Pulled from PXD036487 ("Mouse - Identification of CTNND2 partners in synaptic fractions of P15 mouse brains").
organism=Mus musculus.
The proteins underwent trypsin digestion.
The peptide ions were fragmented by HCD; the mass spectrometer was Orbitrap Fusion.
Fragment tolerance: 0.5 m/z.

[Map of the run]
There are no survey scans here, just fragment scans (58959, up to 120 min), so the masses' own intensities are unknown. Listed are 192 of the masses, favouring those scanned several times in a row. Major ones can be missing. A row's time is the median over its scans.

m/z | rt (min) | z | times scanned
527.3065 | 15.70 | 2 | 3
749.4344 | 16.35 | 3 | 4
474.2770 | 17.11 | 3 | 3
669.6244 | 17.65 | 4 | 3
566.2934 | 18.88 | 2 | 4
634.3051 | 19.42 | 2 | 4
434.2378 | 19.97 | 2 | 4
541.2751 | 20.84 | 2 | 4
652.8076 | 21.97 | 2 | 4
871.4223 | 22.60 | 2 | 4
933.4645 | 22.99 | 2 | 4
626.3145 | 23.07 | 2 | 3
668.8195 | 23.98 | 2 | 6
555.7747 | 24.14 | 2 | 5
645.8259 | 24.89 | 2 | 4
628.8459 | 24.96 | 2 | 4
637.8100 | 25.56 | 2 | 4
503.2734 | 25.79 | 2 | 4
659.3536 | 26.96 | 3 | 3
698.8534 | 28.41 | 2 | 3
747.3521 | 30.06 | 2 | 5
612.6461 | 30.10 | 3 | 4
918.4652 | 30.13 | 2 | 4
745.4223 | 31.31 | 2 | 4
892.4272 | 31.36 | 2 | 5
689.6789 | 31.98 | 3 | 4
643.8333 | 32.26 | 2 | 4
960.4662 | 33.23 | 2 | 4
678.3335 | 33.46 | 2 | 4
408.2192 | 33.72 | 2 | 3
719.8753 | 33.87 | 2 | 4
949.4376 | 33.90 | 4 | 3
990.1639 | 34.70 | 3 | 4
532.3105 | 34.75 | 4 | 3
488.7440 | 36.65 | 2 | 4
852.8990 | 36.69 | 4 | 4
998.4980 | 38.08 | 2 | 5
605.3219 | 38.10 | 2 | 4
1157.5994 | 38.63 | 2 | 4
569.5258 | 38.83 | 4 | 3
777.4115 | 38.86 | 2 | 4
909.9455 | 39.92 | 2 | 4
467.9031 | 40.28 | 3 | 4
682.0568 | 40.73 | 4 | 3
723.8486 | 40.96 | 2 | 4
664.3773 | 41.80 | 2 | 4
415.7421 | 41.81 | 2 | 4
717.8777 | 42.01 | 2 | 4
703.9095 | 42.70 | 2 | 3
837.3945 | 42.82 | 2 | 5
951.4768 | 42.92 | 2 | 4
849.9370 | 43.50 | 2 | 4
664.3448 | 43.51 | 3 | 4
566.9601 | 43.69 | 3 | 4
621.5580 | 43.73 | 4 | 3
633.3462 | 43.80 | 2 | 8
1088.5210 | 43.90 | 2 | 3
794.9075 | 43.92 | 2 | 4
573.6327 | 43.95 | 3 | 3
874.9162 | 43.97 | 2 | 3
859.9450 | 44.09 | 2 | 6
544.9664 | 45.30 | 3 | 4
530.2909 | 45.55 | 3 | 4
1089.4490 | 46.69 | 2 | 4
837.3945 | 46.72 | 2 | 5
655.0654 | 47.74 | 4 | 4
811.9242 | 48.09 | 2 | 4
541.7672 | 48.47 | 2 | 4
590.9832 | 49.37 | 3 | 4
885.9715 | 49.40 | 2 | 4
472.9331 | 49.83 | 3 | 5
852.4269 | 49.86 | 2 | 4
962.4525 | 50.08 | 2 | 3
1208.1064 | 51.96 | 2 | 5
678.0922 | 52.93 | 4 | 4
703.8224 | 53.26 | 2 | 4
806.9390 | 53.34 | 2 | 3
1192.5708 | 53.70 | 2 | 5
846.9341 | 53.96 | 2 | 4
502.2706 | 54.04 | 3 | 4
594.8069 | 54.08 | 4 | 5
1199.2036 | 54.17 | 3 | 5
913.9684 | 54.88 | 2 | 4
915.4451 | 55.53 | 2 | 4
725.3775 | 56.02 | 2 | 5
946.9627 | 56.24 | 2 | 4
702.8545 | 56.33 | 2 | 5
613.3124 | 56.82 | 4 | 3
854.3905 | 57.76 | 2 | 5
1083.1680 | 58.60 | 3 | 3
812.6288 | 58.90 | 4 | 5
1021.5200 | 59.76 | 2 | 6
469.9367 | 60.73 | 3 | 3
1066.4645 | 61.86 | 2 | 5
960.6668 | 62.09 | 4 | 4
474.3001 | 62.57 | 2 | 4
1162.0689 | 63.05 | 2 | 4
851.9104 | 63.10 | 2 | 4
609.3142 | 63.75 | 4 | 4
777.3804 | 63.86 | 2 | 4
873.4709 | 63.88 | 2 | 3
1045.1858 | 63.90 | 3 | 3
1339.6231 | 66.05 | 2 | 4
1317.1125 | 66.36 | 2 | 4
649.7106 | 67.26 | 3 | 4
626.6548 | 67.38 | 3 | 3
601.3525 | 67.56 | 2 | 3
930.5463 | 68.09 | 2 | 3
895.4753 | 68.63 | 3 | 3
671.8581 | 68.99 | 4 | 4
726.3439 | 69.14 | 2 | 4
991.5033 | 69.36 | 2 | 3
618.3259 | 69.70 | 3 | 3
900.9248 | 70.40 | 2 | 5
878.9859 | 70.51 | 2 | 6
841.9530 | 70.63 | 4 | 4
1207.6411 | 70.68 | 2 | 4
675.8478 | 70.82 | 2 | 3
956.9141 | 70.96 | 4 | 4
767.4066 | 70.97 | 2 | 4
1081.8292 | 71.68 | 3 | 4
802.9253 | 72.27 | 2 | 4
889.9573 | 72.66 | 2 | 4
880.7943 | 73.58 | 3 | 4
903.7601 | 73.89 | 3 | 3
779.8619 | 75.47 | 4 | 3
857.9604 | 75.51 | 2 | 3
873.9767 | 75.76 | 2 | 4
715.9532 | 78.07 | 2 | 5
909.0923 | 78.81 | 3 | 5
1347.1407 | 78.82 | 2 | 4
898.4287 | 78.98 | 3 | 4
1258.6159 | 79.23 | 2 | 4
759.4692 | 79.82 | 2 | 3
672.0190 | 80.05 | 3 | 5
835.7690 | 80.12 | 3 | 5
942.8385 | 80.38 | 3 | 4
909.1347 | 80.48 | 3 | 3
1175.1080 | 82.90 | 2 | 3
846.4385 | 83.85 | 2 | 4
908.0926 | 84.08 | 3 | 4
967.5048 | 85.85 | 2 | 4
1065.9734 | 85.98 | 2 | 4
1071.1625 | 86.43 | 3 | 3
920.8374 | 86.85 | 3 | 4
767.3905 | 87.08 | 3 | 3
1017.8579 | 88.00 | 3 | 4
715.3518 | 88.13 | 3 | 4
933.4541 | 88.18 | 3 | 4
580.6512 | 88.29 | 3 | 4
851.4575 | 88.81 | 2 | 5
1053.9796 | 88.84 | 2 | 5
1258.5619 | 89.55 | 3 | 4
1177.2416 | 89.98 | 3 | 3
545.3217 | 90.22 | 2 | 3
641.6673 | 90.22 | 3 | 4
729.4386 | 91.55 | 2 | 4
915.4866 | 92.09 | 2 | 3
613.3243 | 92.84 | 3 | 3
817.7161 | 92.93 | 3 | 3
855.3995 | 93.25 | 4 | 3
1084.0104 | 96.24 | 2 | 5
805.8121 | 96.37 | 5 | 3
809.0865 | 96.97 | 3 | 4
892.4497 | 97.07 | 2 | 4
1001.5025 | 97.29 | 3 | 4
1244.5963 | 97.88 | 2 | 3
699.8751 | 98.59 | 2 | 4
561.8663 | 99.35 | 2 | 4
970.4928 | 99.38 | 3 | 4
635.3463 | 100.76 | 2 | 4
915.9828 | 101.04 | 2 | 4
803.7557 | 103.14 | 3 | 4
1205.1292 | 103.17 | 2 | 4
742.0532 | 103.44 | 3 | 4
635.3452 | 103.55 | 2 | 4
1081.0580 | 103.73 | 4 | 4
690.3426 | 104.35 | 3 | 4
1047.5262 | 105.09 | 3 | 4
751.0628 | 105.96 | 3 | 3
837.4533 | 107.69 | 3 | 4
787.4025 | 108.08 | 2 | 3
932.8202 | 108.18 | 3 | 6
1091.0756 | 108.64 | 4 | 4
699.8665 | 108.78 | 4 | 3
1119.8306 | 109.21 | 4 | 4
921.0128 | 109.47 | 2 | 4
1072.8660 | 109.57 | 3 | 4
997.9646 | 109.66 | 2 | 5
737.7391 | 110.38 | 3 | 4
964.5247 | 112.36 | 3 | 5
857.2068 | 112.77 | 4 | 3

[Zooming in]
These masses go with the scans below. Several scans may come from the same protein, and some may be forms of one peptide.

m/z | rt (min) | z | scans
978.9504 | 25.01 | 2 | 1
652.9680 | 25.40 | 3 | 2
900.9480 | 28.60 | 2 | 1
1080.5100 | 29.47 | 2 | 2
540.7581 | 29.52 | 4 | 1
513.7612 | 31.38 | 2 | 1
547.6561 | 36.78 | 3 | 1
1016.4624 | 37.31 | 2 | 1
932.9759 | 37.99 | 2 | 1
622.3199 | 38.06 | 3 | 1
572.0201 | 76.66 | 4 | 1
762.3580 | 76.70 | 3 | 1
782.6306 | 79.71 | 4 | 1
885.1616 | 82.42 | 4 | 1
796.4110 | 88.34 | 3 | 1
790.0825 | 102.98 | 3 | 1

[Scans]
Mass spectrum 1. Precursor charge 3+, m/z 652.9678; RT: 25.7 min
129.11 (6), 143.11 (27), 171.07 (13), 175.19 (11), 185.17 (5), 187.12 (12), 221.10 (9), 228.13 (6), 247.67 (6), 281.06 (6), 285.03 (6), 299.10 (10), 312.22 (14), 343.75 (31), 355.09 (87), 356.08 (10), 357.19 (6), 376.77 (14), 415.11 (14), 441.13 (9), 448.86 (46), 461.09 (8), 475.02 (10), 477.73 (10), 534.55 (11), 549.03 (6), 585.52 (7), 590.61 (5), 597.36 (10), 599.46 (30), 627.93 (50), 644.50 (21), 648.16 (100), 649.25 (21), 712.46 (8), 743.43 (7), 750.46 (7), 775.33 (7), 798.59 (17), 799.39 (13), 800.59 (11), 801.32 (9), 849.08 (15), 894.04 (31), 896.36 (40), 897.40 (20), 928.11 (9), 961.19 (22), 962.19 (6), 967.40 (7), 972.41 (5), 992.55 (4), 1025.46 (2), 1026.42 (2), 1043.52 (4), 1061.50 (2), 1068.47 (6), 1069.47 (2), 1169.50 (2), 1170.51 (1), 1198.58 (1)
Peaks accounted for:
- 143.11: a2
- 171.07: b2
- 175.19: y1
- 221.10: y3^2+
- 228.13: b3
- 299.10: y5^2+
- 312.22: y2
- 441.13: y3
- 448.86: y8^2+
- 534.55: y15^3+ or y10^2+
- 585.52: y11^2+
- 597.36: y5
- 712.46: y6
- 743.43: y14^2+
- 801.32: y15^2+
- 894.04: y17^2+
- 896.36: y8
- 897.40: y8 13C
- 967.40: y9
- 972.41: b10-H2O
- 1043.52: b11-H2O
- 1061.50: b11
- 1068.47: y10
- 1069.47: y10 13C
- 1169.50: y11
- 1170.51: y11 13C
Suggested sequence: GLGEDQSTTTAPSN[+0.9840]GVEHR [firm, 98%]

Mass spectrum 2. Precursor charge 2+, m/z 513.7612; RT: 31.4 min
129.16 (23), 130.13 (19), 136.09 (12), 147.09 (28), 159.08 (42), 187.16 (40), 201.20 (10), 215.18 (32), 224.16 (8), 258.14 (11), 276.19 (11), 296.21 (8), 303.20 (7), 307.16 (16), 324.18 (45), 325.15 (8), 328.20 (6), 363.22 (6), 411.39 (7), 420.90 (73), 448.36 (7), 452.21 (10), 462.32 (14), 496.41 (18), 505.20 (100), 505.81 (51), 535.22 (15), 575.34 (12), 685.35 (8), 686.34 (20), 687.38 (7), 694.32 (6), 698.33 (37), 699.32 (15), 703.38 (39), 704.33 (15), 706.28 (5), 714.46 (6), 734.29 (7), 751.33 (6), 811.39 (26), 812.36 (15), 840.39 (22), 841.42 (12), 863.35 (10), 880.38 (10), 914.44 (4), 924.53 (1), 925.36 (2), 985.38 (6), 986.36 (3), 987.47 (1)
Peaks accounted for:
- 129.16: y1-H2O
- 147.09: y1
- 258.14: y2-H2O
- 276.19: y2
- 296.21: a2
- 307.16: b2-NH3
- 324.18: b2
- 420.90: y6^2+
- 452.21: b3
- 462.32: y3
- 505.20: precursor-H2O^2+
- 575.34: y4
- 685.35: y5-H2O
- 686.34: y5-NH3
- 687.38: y5-NH3 13C
- 703.38: y5
- 704.33: y5 13C
- 734.29: b5-NH3
- 751.33: b5
- 840.39: y6
- 841.42: y6 13C
- 863.35: b6-NH3
- 880.38: b6
Suggested sequence: WHQLWEK [firm, 99%]

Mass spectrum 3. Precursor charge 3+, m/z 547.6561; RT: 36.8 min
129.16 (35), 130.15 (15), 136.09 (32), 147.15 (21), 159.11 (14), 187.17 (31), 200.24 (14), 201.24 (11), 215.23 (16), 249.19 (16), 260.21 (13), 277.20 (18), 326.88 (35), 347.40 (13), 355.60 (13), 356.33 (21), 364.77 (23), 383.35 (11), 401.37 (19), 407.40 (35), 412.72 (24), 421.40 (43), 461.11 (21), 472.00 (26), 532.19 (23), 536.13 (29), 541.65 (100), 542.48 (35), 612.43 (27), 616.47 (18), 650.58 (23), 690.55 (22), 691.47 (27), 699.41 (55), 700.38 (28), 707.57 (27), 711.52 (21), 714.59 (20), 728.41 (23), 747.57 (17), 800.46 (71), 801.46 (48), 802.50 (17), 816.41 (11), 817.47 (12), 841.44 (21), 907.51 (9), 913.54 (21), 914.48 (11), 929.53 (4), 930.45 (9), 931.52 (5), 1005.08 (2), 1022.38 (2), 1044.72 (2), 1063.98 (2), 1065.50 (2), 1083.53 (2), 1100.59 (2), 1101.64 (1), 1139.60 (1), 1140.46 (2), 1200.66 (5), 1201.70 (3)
Peaks accounted for:
- 129.16: y1-H2O
- 147.15: y1
- 187.17: y3^2+
- 260.21: y2
- 364.77: b6^2+
- 412.72: b7-NH3^2+ or b7-H2O^2+
- 421.40: b7^2+
- 472.00: b8^2+
- 541.65: precursor-H2O^3+
- 612.43: y6
- 691.47: b13^2+
- 699.41: y7
- 700.38: y7 13C
- 728.41: b6
- 800.46: y8
- 841.44: b7
- 913.54: y9
- 914.48: y9 13C
- 1044.72: y10
- 1100.59: b10
- 1101.64: b10 13C
Suggested sequence: KRPQSMLTSAPALLK [firm, 99%]

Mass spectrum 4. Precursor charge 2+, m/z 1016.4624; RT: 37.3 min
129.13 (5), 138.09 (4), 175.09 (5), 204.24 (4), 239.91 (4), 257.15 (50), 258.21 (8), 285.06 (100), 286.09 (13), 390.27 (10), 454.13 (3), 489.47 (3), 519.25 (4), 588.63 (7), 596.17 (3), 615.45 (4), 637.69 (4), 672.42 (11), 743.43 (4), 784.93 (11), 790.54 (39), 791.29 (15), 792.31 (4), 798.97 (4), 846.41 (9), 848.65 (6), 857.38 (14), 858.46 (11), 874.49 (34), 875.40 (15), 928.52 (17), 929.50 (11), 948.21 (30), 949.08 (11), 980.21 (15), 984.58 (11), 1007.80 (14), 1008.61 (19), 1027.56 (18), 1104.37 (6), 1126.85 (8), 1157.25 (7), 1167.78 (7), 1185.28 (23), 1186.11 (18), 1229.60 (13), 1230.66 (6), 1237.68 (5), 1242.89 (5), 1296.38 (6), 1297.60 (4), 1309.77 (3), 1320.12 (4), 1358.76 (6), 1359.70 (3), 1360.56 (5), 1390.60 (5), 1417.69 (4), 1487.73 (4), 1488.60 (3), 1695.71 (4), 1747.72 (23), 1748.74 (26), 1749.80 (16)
Peaks accounted for:
- 175.09: y1
- 257.15: a2
- 285.06: b2
- 390.27: y3
- 672.42: y6
- 743.43: y7
- 857.38: y9
- 874.49: y17^2+
- 928.52: y10
- 929.50: y10 13C
- 948.21: y18^2+
- 1007.80: precursor-H2O^2+
- 1027.56: y11
- 1104.37: b9
- 1229.60: y13
- 1230.66: y13 13C
- 1358.76: y14
- 1359.70: y14 13C
- 1360.56: b13
- 1417.69: b14
- 1487.73: y15
- 1488.60: y15 13C
- 1747.72: y17
- 1748.74: y17 13C
Suggested sequence: HFPYEESDVAGGAGPQSQR [firm, 99%]

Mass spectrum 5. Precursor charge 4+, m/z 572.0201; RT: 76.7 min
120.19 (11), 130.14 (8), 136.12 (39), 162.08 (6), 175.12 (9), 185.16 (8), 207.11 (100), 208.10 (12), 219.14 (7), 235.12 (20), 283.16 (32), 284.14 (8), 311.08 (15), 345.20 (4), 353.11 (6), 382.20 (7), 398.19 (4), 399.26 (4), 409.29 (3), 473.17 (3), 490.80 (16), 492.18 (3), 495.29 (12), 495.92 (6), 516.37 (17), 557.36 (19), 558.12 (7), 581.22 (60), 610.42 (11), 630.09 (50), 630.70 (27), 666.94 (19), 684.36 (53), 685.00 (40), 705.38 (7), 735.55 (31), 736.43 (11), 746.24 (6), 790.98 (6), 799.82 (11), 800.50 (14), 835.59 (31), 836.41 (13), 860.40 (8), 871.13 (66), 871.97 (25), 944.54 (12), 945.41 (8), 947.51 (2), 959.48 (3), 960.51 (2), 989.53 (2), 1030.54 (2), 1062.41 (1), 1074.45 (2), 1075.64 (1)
Peaks accounted for:
- 120.19: immonium F
- 136.12: immonium Y
- 175.12: y1
- 207.11: a2
- 235.12: b2
- 398.19: b3
- 490.80: y11^3+
- 495.29: y7^2+
- 557.36: y13^3+
- 581.22: y14^3+
- 610.42: y9^2+
- 630.09: y15^3+
- 666.94: y10^2+
- 684.36: y16^3+
- 705.38: b12-H2O^2+
- 735.55: y11^2+
- 790.98: y12-H2O^2+
- 799.82: y12^2+
- 835.59: y13^2+
- 871.13: y14^2+
- 944.54: y15^2+
- 989.53: y7
Suggested sequence: SFYFAAEHLDDMNRWLNR [firm, 99%]

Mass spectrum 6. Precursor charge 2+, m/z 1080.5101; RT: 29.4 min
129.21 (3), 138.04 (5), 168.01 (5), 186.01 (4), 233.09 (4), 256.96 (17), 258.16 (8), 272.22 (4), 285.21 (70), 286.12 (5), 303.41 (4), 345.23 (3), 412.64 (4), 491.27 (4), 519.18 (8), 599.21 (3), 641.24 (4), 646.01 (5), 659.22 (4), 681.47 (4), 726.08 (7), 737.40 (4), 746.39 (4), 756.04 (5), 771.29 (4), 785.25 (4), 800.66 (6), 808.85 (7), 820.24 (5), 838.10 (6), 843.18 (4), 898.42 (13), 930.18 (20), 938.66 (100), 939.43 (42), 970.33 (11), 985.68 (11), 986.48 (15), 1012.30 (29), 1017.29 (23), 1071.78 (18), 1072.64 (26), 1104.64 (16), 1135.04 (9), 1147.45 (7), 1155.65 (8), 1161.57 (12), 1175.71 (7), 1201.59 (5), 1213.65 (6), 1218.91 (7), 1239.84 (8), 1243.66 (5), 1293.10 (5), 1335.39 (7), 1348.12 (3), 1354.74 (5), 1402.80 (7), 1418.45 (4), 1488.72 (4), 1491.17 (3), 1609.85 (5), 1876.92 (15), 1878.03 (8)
Relative to scan 4, the neutral mass is about 128.10 Da heavier. Recurring here: scan 4's b2 and b9. Moved by the same mass, divided by the ion's charge: that scan's y1 to 303.41 (y2 here), y6 to 800.66 (y7 here), y9 to 985.68 (y10 here), y11 to 1155.65 (y12 here), y17^2+ to 938.66 (y18^2+ here).
Peaks accounted for:
- 129.21: y1-H2O
- 256.96: a2
- 285.21: b2
- 303.41: y2
- 785.25: b6-H2O
- 800.66: y7
- 938.66: y18^2+
- 985.68: y10
- 1012.30: y19^2+
- 1071.78: precursor-H2O^2+
- 1104.64: b9
- 1155.65: y12
- 1175.71: b10
Suggested sequence: HFPYEESDVAGGAGPQSQRK [good, 90%]

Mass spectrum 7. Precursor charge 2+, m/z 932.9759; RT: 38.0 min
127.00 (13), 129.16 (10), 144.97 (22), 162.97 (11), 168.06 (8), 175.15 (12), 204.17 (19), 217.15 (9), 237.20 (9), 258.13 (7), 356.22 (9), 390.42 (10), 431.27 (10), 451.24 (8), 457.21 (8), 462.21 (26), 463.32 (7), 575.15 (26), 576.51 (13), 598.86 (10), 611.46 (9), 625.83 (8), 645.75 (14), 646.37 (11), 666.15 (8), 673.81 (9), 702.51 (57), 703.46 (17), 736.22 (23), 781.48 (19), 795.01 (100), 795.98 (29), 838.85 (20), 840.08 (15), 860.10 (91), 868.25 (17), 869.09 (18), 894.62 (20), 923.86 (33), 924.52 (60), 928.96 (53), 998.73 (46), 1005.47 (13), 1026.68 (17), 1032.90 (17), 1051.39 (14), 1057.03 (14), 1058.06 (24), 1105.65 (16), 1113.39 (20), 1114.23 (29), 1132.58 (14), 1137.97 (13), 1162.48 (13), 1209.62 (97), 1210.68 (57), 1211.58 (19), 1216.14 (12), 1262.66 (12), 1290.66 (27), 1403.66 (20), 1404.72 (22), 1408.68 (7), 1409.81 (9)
Relative to scan 2, the neutral mass is about 838.43 Da heavier. Shared peaks include that scan's y3 and y4. Moved by the same mass: that scan's b2 to 1162.48 (b9 here), b3 to 1290.66 (b10 here).
Peaks accounted for:
- 129.16: y1-H2O
- 258.13: y2-H2O
- 356.22: b3
- 457.21: b4
- 462.21: y3
- 463.32: y3 13C
- 575.15: y4
- 666.15: b6-NH3
- 702.51: b11^2+
- 860.10: b13^2+
- 923.86: precursor-H2O^2+
- 1026.68: y7
- 1162.48: b9
- 1290.66: b10
- 1403.66: b11
- 1404.72: b11 13C
- 1408.68: y10
Suggested sequence: LNQTPERWHQLWEK [firm, 99%]

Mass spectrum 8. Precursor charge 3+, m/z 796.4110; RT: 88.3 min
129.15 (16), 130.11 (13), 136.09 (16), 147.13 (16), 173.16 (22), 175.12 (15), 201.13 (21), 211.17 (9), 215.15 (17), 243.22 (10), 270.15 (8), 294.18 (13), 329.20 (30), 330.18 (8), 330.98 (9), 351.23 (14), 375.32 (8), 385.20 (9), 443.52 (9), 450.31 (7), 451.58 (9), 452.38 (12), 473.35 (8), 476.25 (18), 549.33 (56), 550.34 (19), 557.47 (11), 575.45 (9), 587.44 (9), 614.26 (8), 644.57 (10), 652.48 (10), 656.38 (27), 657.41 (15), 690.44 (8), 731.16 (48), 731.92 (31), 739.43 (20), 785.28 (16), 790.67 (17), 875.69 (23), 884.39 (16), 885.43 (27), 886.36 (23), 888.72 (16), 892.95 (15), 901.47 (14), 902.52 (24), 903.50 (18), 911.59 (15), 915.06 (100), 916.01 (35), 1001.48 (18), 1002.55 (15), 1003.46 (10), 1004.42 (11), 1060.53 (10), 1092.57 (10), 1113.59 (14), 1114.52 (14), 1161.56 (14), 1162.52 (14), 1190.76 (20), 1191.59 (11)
Peaks accounted for:
- 129.15: y1-H2O
- 136.09: immonium Y
- 147.13: y1
- 294.18: y2
- 443.52: b9^2+
- 450.31: y4
- 549.33: y5
- 550.34: y5 13C
- 557.47: b11^2+
- 614.26: b12^2+
- 652.48: y6
- 739.43: y7
- 790.67: precursor-H2O^3+
- 885.43: b9
- 902.52: y8
- 1003.46: y9
- 1113.59: b11
- 1161.56: y11
Suggested sequence: KEDVGTVVGIDLGTTYSCVGVFK [firm, 99%]

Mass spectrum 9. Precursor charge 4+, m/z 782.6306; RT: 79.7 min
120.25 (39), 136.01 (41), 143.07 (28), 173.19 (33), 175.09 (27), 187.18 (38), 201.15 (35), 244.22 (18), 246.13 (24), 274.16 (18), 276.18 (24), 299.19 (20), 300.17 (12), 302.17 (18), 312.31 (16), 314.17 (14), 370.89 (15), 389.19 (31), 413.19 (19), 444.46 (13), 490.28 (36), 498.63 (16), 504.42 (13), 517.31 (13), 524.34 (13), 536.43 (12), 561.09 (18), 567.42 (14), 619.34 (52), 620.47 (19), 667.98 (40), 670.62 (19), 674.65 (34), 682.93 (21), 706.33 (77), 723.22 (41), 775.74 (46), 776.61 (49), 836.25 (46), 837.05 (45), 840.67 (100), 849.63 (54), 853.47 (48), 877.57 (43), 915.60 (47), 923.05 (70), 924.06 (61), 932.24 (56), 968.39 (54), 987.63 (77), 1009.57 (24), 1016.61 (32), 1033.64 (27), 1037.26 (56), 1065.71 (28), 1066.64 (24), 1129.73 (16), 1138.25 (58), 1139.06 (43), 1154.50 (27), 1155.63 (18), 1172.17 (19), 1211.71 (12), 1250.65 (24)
Peaks accounted for:
- 120.25: immonium F
- 175.09: y1
- 244.22: a3 or b5^2+
- 276.18: y2
- 389.19: y3
- 490.28: y4
- 619.34: y5
- 620.47: y5 13C
- 667.98: b12^2+
- 706.33: y6
- 775.74: b14^2+
- 849.63: b15^2+
- 853.47: y7
- 923.05: b16^2+
- 968.39: y8
- 987.63: b17^2+
- 1009.57: y17-H2O^2+
- 1138.25: b20^2+
- 1154.50: y10
- 1155.63: y10 13C
- 1211.71: b21^2+
Suggested sequence: ALSSQHQARIEIESFFEGEDFSETLTR [firm, 99%]

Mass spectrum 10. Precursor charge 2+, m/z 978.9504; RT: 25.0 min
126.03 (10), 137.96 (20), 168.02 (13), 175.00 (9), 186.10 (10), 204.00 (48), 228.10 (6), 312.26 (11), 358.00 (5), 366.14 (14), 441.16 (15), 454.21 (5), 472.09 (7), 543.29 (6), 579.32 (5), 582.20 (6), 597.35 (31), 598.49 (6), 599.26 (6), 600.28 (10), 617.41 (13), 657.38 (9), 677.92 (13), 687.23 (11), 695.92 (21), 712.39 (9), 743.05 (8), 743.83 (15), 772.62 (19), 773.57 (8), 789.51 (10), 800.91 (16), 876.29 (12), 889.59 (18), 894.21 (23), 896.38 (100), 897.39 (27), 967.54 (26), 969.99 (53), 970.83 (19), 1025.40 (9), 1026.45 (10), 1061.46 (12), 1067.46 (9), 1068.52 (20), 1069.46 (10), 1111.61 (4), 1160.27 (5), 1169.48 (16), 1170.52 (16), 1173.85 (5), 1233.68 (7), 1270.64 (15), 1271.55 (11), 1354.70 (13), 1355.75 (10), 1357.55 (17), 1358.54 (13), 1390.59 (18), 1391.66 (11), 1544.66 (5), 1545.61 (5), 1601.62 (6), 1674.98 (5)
Same neutral mass as scan 1, in a different charge state. Shared peaks include scan 1's y6, y8, y9, y10, y11, y14^2+, y15^2+ and y17^2+.
Peaks accounted for:
- 175.00: y1
- 228.10: b3
- 312.26: y2
- 441.16: y3
- 454.21: b5-H2O
- 472.09: b5
- 579.32: y5-H2O
- 582.20: b6-H2O
- 597.35: y5
- 598.49: y5 13C
- 600.28: b6
- 687.23: b7
- 712.39: y6
- 743.83: y14^2+
- 800.91: y15^2+
- 889.59: b9
- 894.21: y17^2+
- 896.38: y8
- 897.39: y8 13C
- 967.54: y9
- 969.99: precursor-H2O^2+
- 1061.46: b11
- 1068.52: y10
- 1069.46: y10 13C
- 1169.48: y11
- 1270.64: y12
- 1271.55: y12 13C
- 1357.55: y13
- 1358.54: y13 13C
Suggested sequence: GLGEDQSTTTAPSN[+0.9840]GVEHR [firm, 98%]

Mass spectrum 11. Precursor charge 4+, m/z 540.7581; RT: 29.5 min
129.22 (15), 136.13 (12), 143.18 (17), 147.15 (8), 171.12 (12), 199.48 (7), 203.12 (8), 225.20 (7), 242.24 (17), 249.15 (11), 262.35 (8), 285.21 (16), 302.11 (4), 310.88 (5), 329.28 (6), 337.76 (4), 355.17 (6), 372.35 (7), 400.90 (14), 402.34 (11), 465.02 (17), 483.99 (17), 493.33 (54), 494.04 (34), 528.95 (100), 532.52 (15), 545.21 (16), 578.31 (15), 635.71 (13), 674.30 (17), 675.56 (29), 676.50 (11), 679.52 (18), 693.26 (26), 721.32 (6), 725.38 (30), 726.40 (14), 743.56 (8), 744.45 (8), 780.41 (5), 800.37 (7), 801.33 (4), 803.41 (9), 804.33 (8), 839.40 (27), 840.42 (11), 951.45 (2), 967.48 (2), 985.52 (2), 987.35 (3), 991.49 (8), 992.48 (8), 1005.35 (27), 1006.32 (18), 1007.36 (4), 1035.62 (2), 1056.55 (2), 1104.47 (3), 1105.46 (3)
Same neutral mass as scan 6, at another charge and at about the same time. Shared peaks include scan 6's b9, y7 and y10.
Peaks accounted for:
- 129.22: y1-H2O
- 136.13: immonium Y
- 143.18: b2^2+
- 147.15: y1
- 285.21: b2 or y2-H2O
- 337.76: b5^2+
- 372.35: y6^2+
- 400.90: y7^2+
- 402.34: b6^2+
- 465.02: y9^2+
- 493.33: y10^2+
- 528.95: y11^2+
- 545.21: b4
- 578.31: y12^2+
- 635.71: y13^2+
- 674.30: b5
- 679.52: y14^2+
- 725.38: y6-H2O
- 726.40: y6-H2O 13C
- 743.56: y6
- 800.37: y7
- 801.33: y7 13C
- 803.41: b6
- 967.48: y10-H2O
- 985.52: y10
- 987.35: b8-H2O
- 1005.35: b8
- 1006.32: b8 13C
- 1056.55: y11
- 1104.47: b9
Suggested sequence: HFPYEESDVAGGAGPQSQRK [firm, 99%]

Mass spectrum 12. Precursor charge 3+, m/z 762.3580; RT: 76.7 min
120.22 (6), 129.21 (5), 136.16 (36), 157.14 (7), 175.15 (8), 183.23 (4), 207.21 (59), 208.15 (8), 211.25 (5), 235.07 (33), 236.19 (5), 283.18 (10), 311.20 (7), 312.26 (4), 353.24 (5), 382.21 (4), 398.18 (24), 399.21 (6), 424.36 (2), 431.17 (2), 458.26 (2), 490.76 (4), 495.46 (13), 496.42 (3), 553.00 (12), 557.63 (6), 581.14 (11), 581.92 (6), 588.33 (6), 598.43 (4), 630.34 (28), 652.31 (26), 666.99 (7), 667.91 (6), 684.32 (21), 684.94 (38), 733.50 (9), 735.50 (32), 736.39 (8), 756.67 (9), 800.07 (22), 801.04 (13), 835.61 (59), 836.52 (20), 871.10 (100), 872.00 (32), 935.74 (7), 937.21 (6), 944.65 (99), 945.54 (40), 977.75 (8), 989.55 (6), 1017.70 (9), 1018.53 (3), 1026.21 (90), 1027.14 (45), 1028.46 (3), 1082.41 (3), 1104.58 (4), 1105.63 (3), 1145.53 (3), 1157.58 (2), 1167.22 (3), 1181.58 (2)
The same neutral mass as scan 5, at another charge and at about the same time. Recurring here: that scan's y11^2+, y12^2+, y13^2+, y14^2+, y14^3+, y15^2+, y15^3+ and y16^3+.
Peaks accounted for:
- 120.22: immonium F
- 136.16: immonium Y
- 157.14: y1-H2O
- 175.15: y1
- 207.21: a2
- 235.07: b2
- 398.18: b3
- 399.21: b3 13C
- 495.46: y7^2+
- 553.00: y8^2+
- 581.14: y14^3+
- 588.33: y4
- 630.34: y15^3+
- 666.99: y10^2+
- 684.32: y16^3+
- 733.50: y17^3+
- 735.50: y11^2+
- 756.67: precursor-H2O^3+
- 800.07: y12^2+
- 835.61: y13^2+
- 871.10: y14^2+
- 944.65: y15^2+
- 989.55: y7
- 1026.21: y16^2+
- 1104.58: y8
- 1105.63: y8 13C
- 1181.58: b10
Suggested sequence: SFYFAAEHLDDMNRWLNR [firm, 99%]

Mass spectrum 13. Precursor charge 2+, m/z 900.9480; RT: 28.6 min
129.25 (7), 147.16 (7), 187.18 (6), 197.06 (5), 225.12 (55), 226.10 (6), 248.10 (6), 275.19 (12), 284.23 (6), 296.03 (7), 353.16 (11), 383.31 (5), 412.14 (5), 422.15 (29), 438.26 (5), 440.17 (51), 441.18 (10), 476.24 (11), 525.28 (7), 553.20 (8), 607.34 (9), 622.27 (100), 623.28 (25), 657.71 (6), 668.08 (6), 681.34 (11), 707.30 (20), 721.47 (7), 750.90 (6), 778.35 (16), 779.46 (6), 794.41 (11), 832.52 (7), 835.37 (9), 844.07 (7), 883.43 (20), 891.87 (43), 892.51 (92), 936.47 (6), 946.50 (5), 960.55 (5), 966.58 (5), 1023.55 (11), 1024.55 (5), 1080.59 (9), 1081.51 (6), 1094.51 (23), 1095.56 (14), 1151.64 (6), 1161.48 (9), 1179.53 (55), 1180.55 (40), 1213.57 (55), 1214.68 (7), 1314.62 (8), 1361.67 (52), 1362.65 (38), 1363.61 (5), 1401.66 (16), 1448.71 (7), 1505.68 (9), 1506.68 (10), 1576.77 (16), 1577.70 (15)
Peaks accounted for:
- 147.16: y1
- 197.06: a2
- 225.12: b2
- 275.19: y2
- 296.03: b3
- 353.16: b4
- 412.14: a5
- 422.15: b5-H2O
- 438.26: y3
- 440.17: b5
- 441.18: b5 13C
- 525.28: y4
- 622.27: y5
- 623.28: y5 13C
- 681.34: y13^2+
- 707.30: b8
- 721.47: y6
- 778.35: b9
- 779.46: b9 13C
- 832.52: y17^2+
- 835.37: y7
- 891.87: precursor-H2O^2+
- 936.47: y8
- 966.58: b11
- 1023.55: y9
- 1024.55: y9 13C
- 1080.59: b12
- 1081.51: b12 13C
- 1094.51: y10
- 1095.56: y10 13C
- 1151.64: a13
- 1161.48: b13-H2O
- 1179.53: b13
- 1180.55: b13 13C
- 1361.67: y13
- 1362.65: y13 13C
- 1363.61: b15
- 1448.71: y14
- 1505.68: y15
- 1506.68: y15 13C
- 1576.77: y16
- 1577.70: y16 13C
Suggested sequence: HSAGSPGIASTNVPSYQK [firm, 99%]

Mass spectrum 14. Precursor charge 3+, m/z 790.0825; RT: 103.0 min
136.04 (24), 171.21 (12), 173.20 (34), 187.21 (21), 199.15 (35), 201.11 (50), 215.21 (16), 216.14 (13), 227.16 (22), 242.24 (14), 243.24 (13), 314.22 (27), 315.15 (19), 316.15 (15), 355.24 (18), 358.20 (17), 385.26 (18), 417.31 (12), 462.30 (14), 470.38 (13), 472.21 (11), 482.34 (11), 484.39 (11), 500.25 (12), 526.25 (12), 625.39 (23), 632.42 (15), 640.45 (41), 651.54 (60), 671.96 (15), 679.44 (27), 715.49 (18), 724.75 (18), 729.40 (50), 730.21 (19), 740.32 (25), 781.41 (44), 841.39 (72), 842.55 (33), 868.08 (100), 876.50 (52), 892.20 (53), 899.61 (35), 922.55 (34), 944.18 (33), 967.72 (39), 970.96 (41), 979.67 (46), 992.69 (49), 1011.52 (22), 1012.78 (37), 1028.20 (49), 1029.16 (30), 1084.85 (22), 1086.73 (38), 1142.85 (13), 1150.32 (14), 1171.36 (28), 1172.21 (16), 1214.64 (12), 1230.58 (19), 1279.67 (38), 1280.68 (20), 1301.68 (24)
Peaks accounted for:
- 136.04: immonium Y
- 173.20: a2
- 201.11: b2
- 314.22: b3
- 358.20: y3-NH3
- 385.26: b4
- 462.30: y4
- 625.39: y5
- 679.44: b12^2+
- 740.32: y6
- 781.41: b7-H2O
- 841.39: y7
- 842.55: y7 13C
- 899.61: y16^2+
- 992.69: y17^2+
- 1011.52: y9
- 1028.20: y18^2+
- 1084.85: y19^2+
Suggested sequence: SLLAWLDRSPFAAVTDYSVTR [firm, 99%]

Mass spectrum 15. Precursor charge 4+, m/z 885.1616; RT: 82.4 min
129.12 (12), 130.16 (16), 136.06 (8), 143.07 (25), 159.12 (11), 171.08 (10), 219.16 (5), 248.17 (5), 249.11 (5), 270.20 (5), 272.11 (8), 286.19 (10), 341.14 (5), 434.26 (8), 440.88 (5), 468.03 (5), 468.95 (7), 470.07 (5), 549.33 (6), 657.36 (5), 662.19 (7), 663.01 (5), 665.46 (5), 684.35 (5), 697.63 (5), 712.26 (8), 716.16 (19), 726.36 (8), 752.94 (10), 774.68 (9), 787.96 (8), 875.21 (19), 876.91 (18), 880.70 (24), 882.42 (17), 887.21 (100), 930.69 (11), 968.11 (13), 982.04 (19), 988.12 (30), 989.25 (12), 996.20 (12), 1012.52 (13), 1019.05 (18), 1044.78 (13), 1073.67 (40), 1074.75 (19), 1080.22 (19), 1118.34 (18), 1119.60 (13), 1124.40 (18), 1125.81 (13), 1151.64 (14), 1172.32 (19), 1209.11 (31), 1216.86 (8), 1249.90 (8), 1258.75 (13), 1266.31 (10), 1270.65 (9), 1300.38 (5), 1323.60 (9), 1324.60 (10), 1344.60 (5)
Peaks accounted for: no assignments
Suggested sequence: none found

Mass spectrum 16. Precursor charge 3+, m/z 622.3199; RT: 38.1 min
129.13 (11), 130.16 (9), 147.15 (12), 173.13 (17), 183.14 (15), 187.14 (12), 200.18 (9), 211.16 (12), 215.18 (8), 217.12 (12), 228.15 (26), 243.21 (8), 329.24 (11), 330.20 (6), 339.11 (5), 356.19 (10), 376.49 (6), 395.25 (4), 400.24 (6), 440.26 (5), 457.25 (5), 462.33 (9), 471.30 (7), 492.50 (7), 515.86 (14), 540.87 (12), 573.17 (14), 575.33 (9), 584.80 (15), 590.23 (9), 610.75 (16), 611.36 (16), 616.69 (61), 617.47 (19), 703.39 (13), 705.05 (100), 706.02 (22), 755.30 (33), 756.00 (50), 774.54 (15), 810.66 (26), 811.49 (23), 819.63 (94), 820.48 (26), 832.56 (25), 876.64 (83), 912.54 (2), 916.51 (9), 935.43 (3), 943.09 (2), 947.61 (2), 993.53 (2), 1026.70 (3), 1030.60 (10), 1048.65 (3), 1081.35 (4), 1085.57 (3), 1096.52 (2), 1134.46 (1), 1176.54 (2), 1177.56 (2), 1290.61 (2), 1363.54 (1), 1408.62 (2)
The same neutral mass as scan 7, at another charge and at about the same time. Recurring here: scan 7's b3, b4, b10, y3, y4, y7 and y10.
Peaks accounted for:
- 129.13: y1-H2O
- 147.15: y1
- 200.18: a2
- 211.16: b2-NH3
- 228.15: b2
- 339.11: b3-NH3
- 356.19: b3
- 395.25: y8^3+
- 440.26: b4-NH3
- 457.25: b4
- 462.33: y3
- 575.33: y4
- 584.80: y13^3+
- 616.69: precursor-H2O^3+
- 703.39: y5
- 705.05: y10^2+
- 755.30: y11^2+
- 810.66: y12-H2O^2+
- 819.63: y12^2+
- 876.64: y13^2+
- 1026.70: y7
- 1290.61: b10
- 1408.62: y10
Suggested sequence: LNQTPERWHQLWEK [firm, 99%]

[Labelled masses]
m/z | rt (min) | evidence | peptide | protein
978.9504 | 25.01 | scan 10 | GLGEDQSTTTAPSN[+0.9840]GVEHR | Sbf2
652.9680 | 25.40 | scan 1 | GLGEDQSTTTAPSN[+0.9840]GVEHR | Sbf2
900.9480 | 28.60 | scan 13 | HSAGSPGIASTNVPSYQK | Sbf2
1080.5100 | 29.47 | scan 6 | HFPYEESDVAGGAGPQSQRK | Sbf2
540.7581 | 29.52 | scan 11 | HFPYEESDVAGGAGPQSQRK | Sbf2
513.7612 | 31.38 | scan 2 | WHQLWEK | Sbf2
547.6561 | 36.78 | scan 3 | KRPQSMLTSAPALLK | Cnksr2
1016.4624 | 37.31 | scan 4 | HFPYEESDVAGGAGPQSQR | Sbf2
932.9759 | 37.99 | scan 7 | LNQTPERWHQLWEK | Sbf2
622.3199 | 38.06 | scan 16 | LNQTPERWHQLWEK | Sbf2
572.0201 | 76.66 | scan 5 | SFYFAAEHLDDMNRWLNR | Cnksr2
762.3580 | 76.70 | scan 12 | SFYFAAEHLDDMNRWLNR | Cnksr2
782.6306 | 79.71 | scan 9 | ALSSQHQARIEIESFFEGEDFSETLTR | Hspa5
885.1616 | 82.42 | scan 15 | unlabelled | -
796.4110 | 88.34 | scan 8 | KEDVGTVVGIDLGTTYSCVGVFK | Hspa5
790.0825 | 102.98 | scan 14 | SLLAWLDRSPFAAVTDYSVTR | Cnksr2

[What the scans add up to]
- Scans 1, 2, 4, 6, 7, 10, 11, 13 and 16: 6 peptides of Myotubularin-related protein 13 (Sbf2, E9PXF8). These scans cover residues 1626-1645, 1676-1689, 1706-1723 and 1733-1751 of its 1872 residues.
- Scans 3, 5, 12 and 14: 3 peptides of Connector enhancer of kinase suppressor of ras 2 (Cnksr2, Q80YA9). These scans cover residues 137-157, 295-309 and 646-663 of its 1032 residues.
- Scans 8 and 9: 2 peptides of Endoplasmic reticulum chaperone BiP (Hspa5, P20029). These scans cover residues 25-47 and 299-325 of its 655 residues.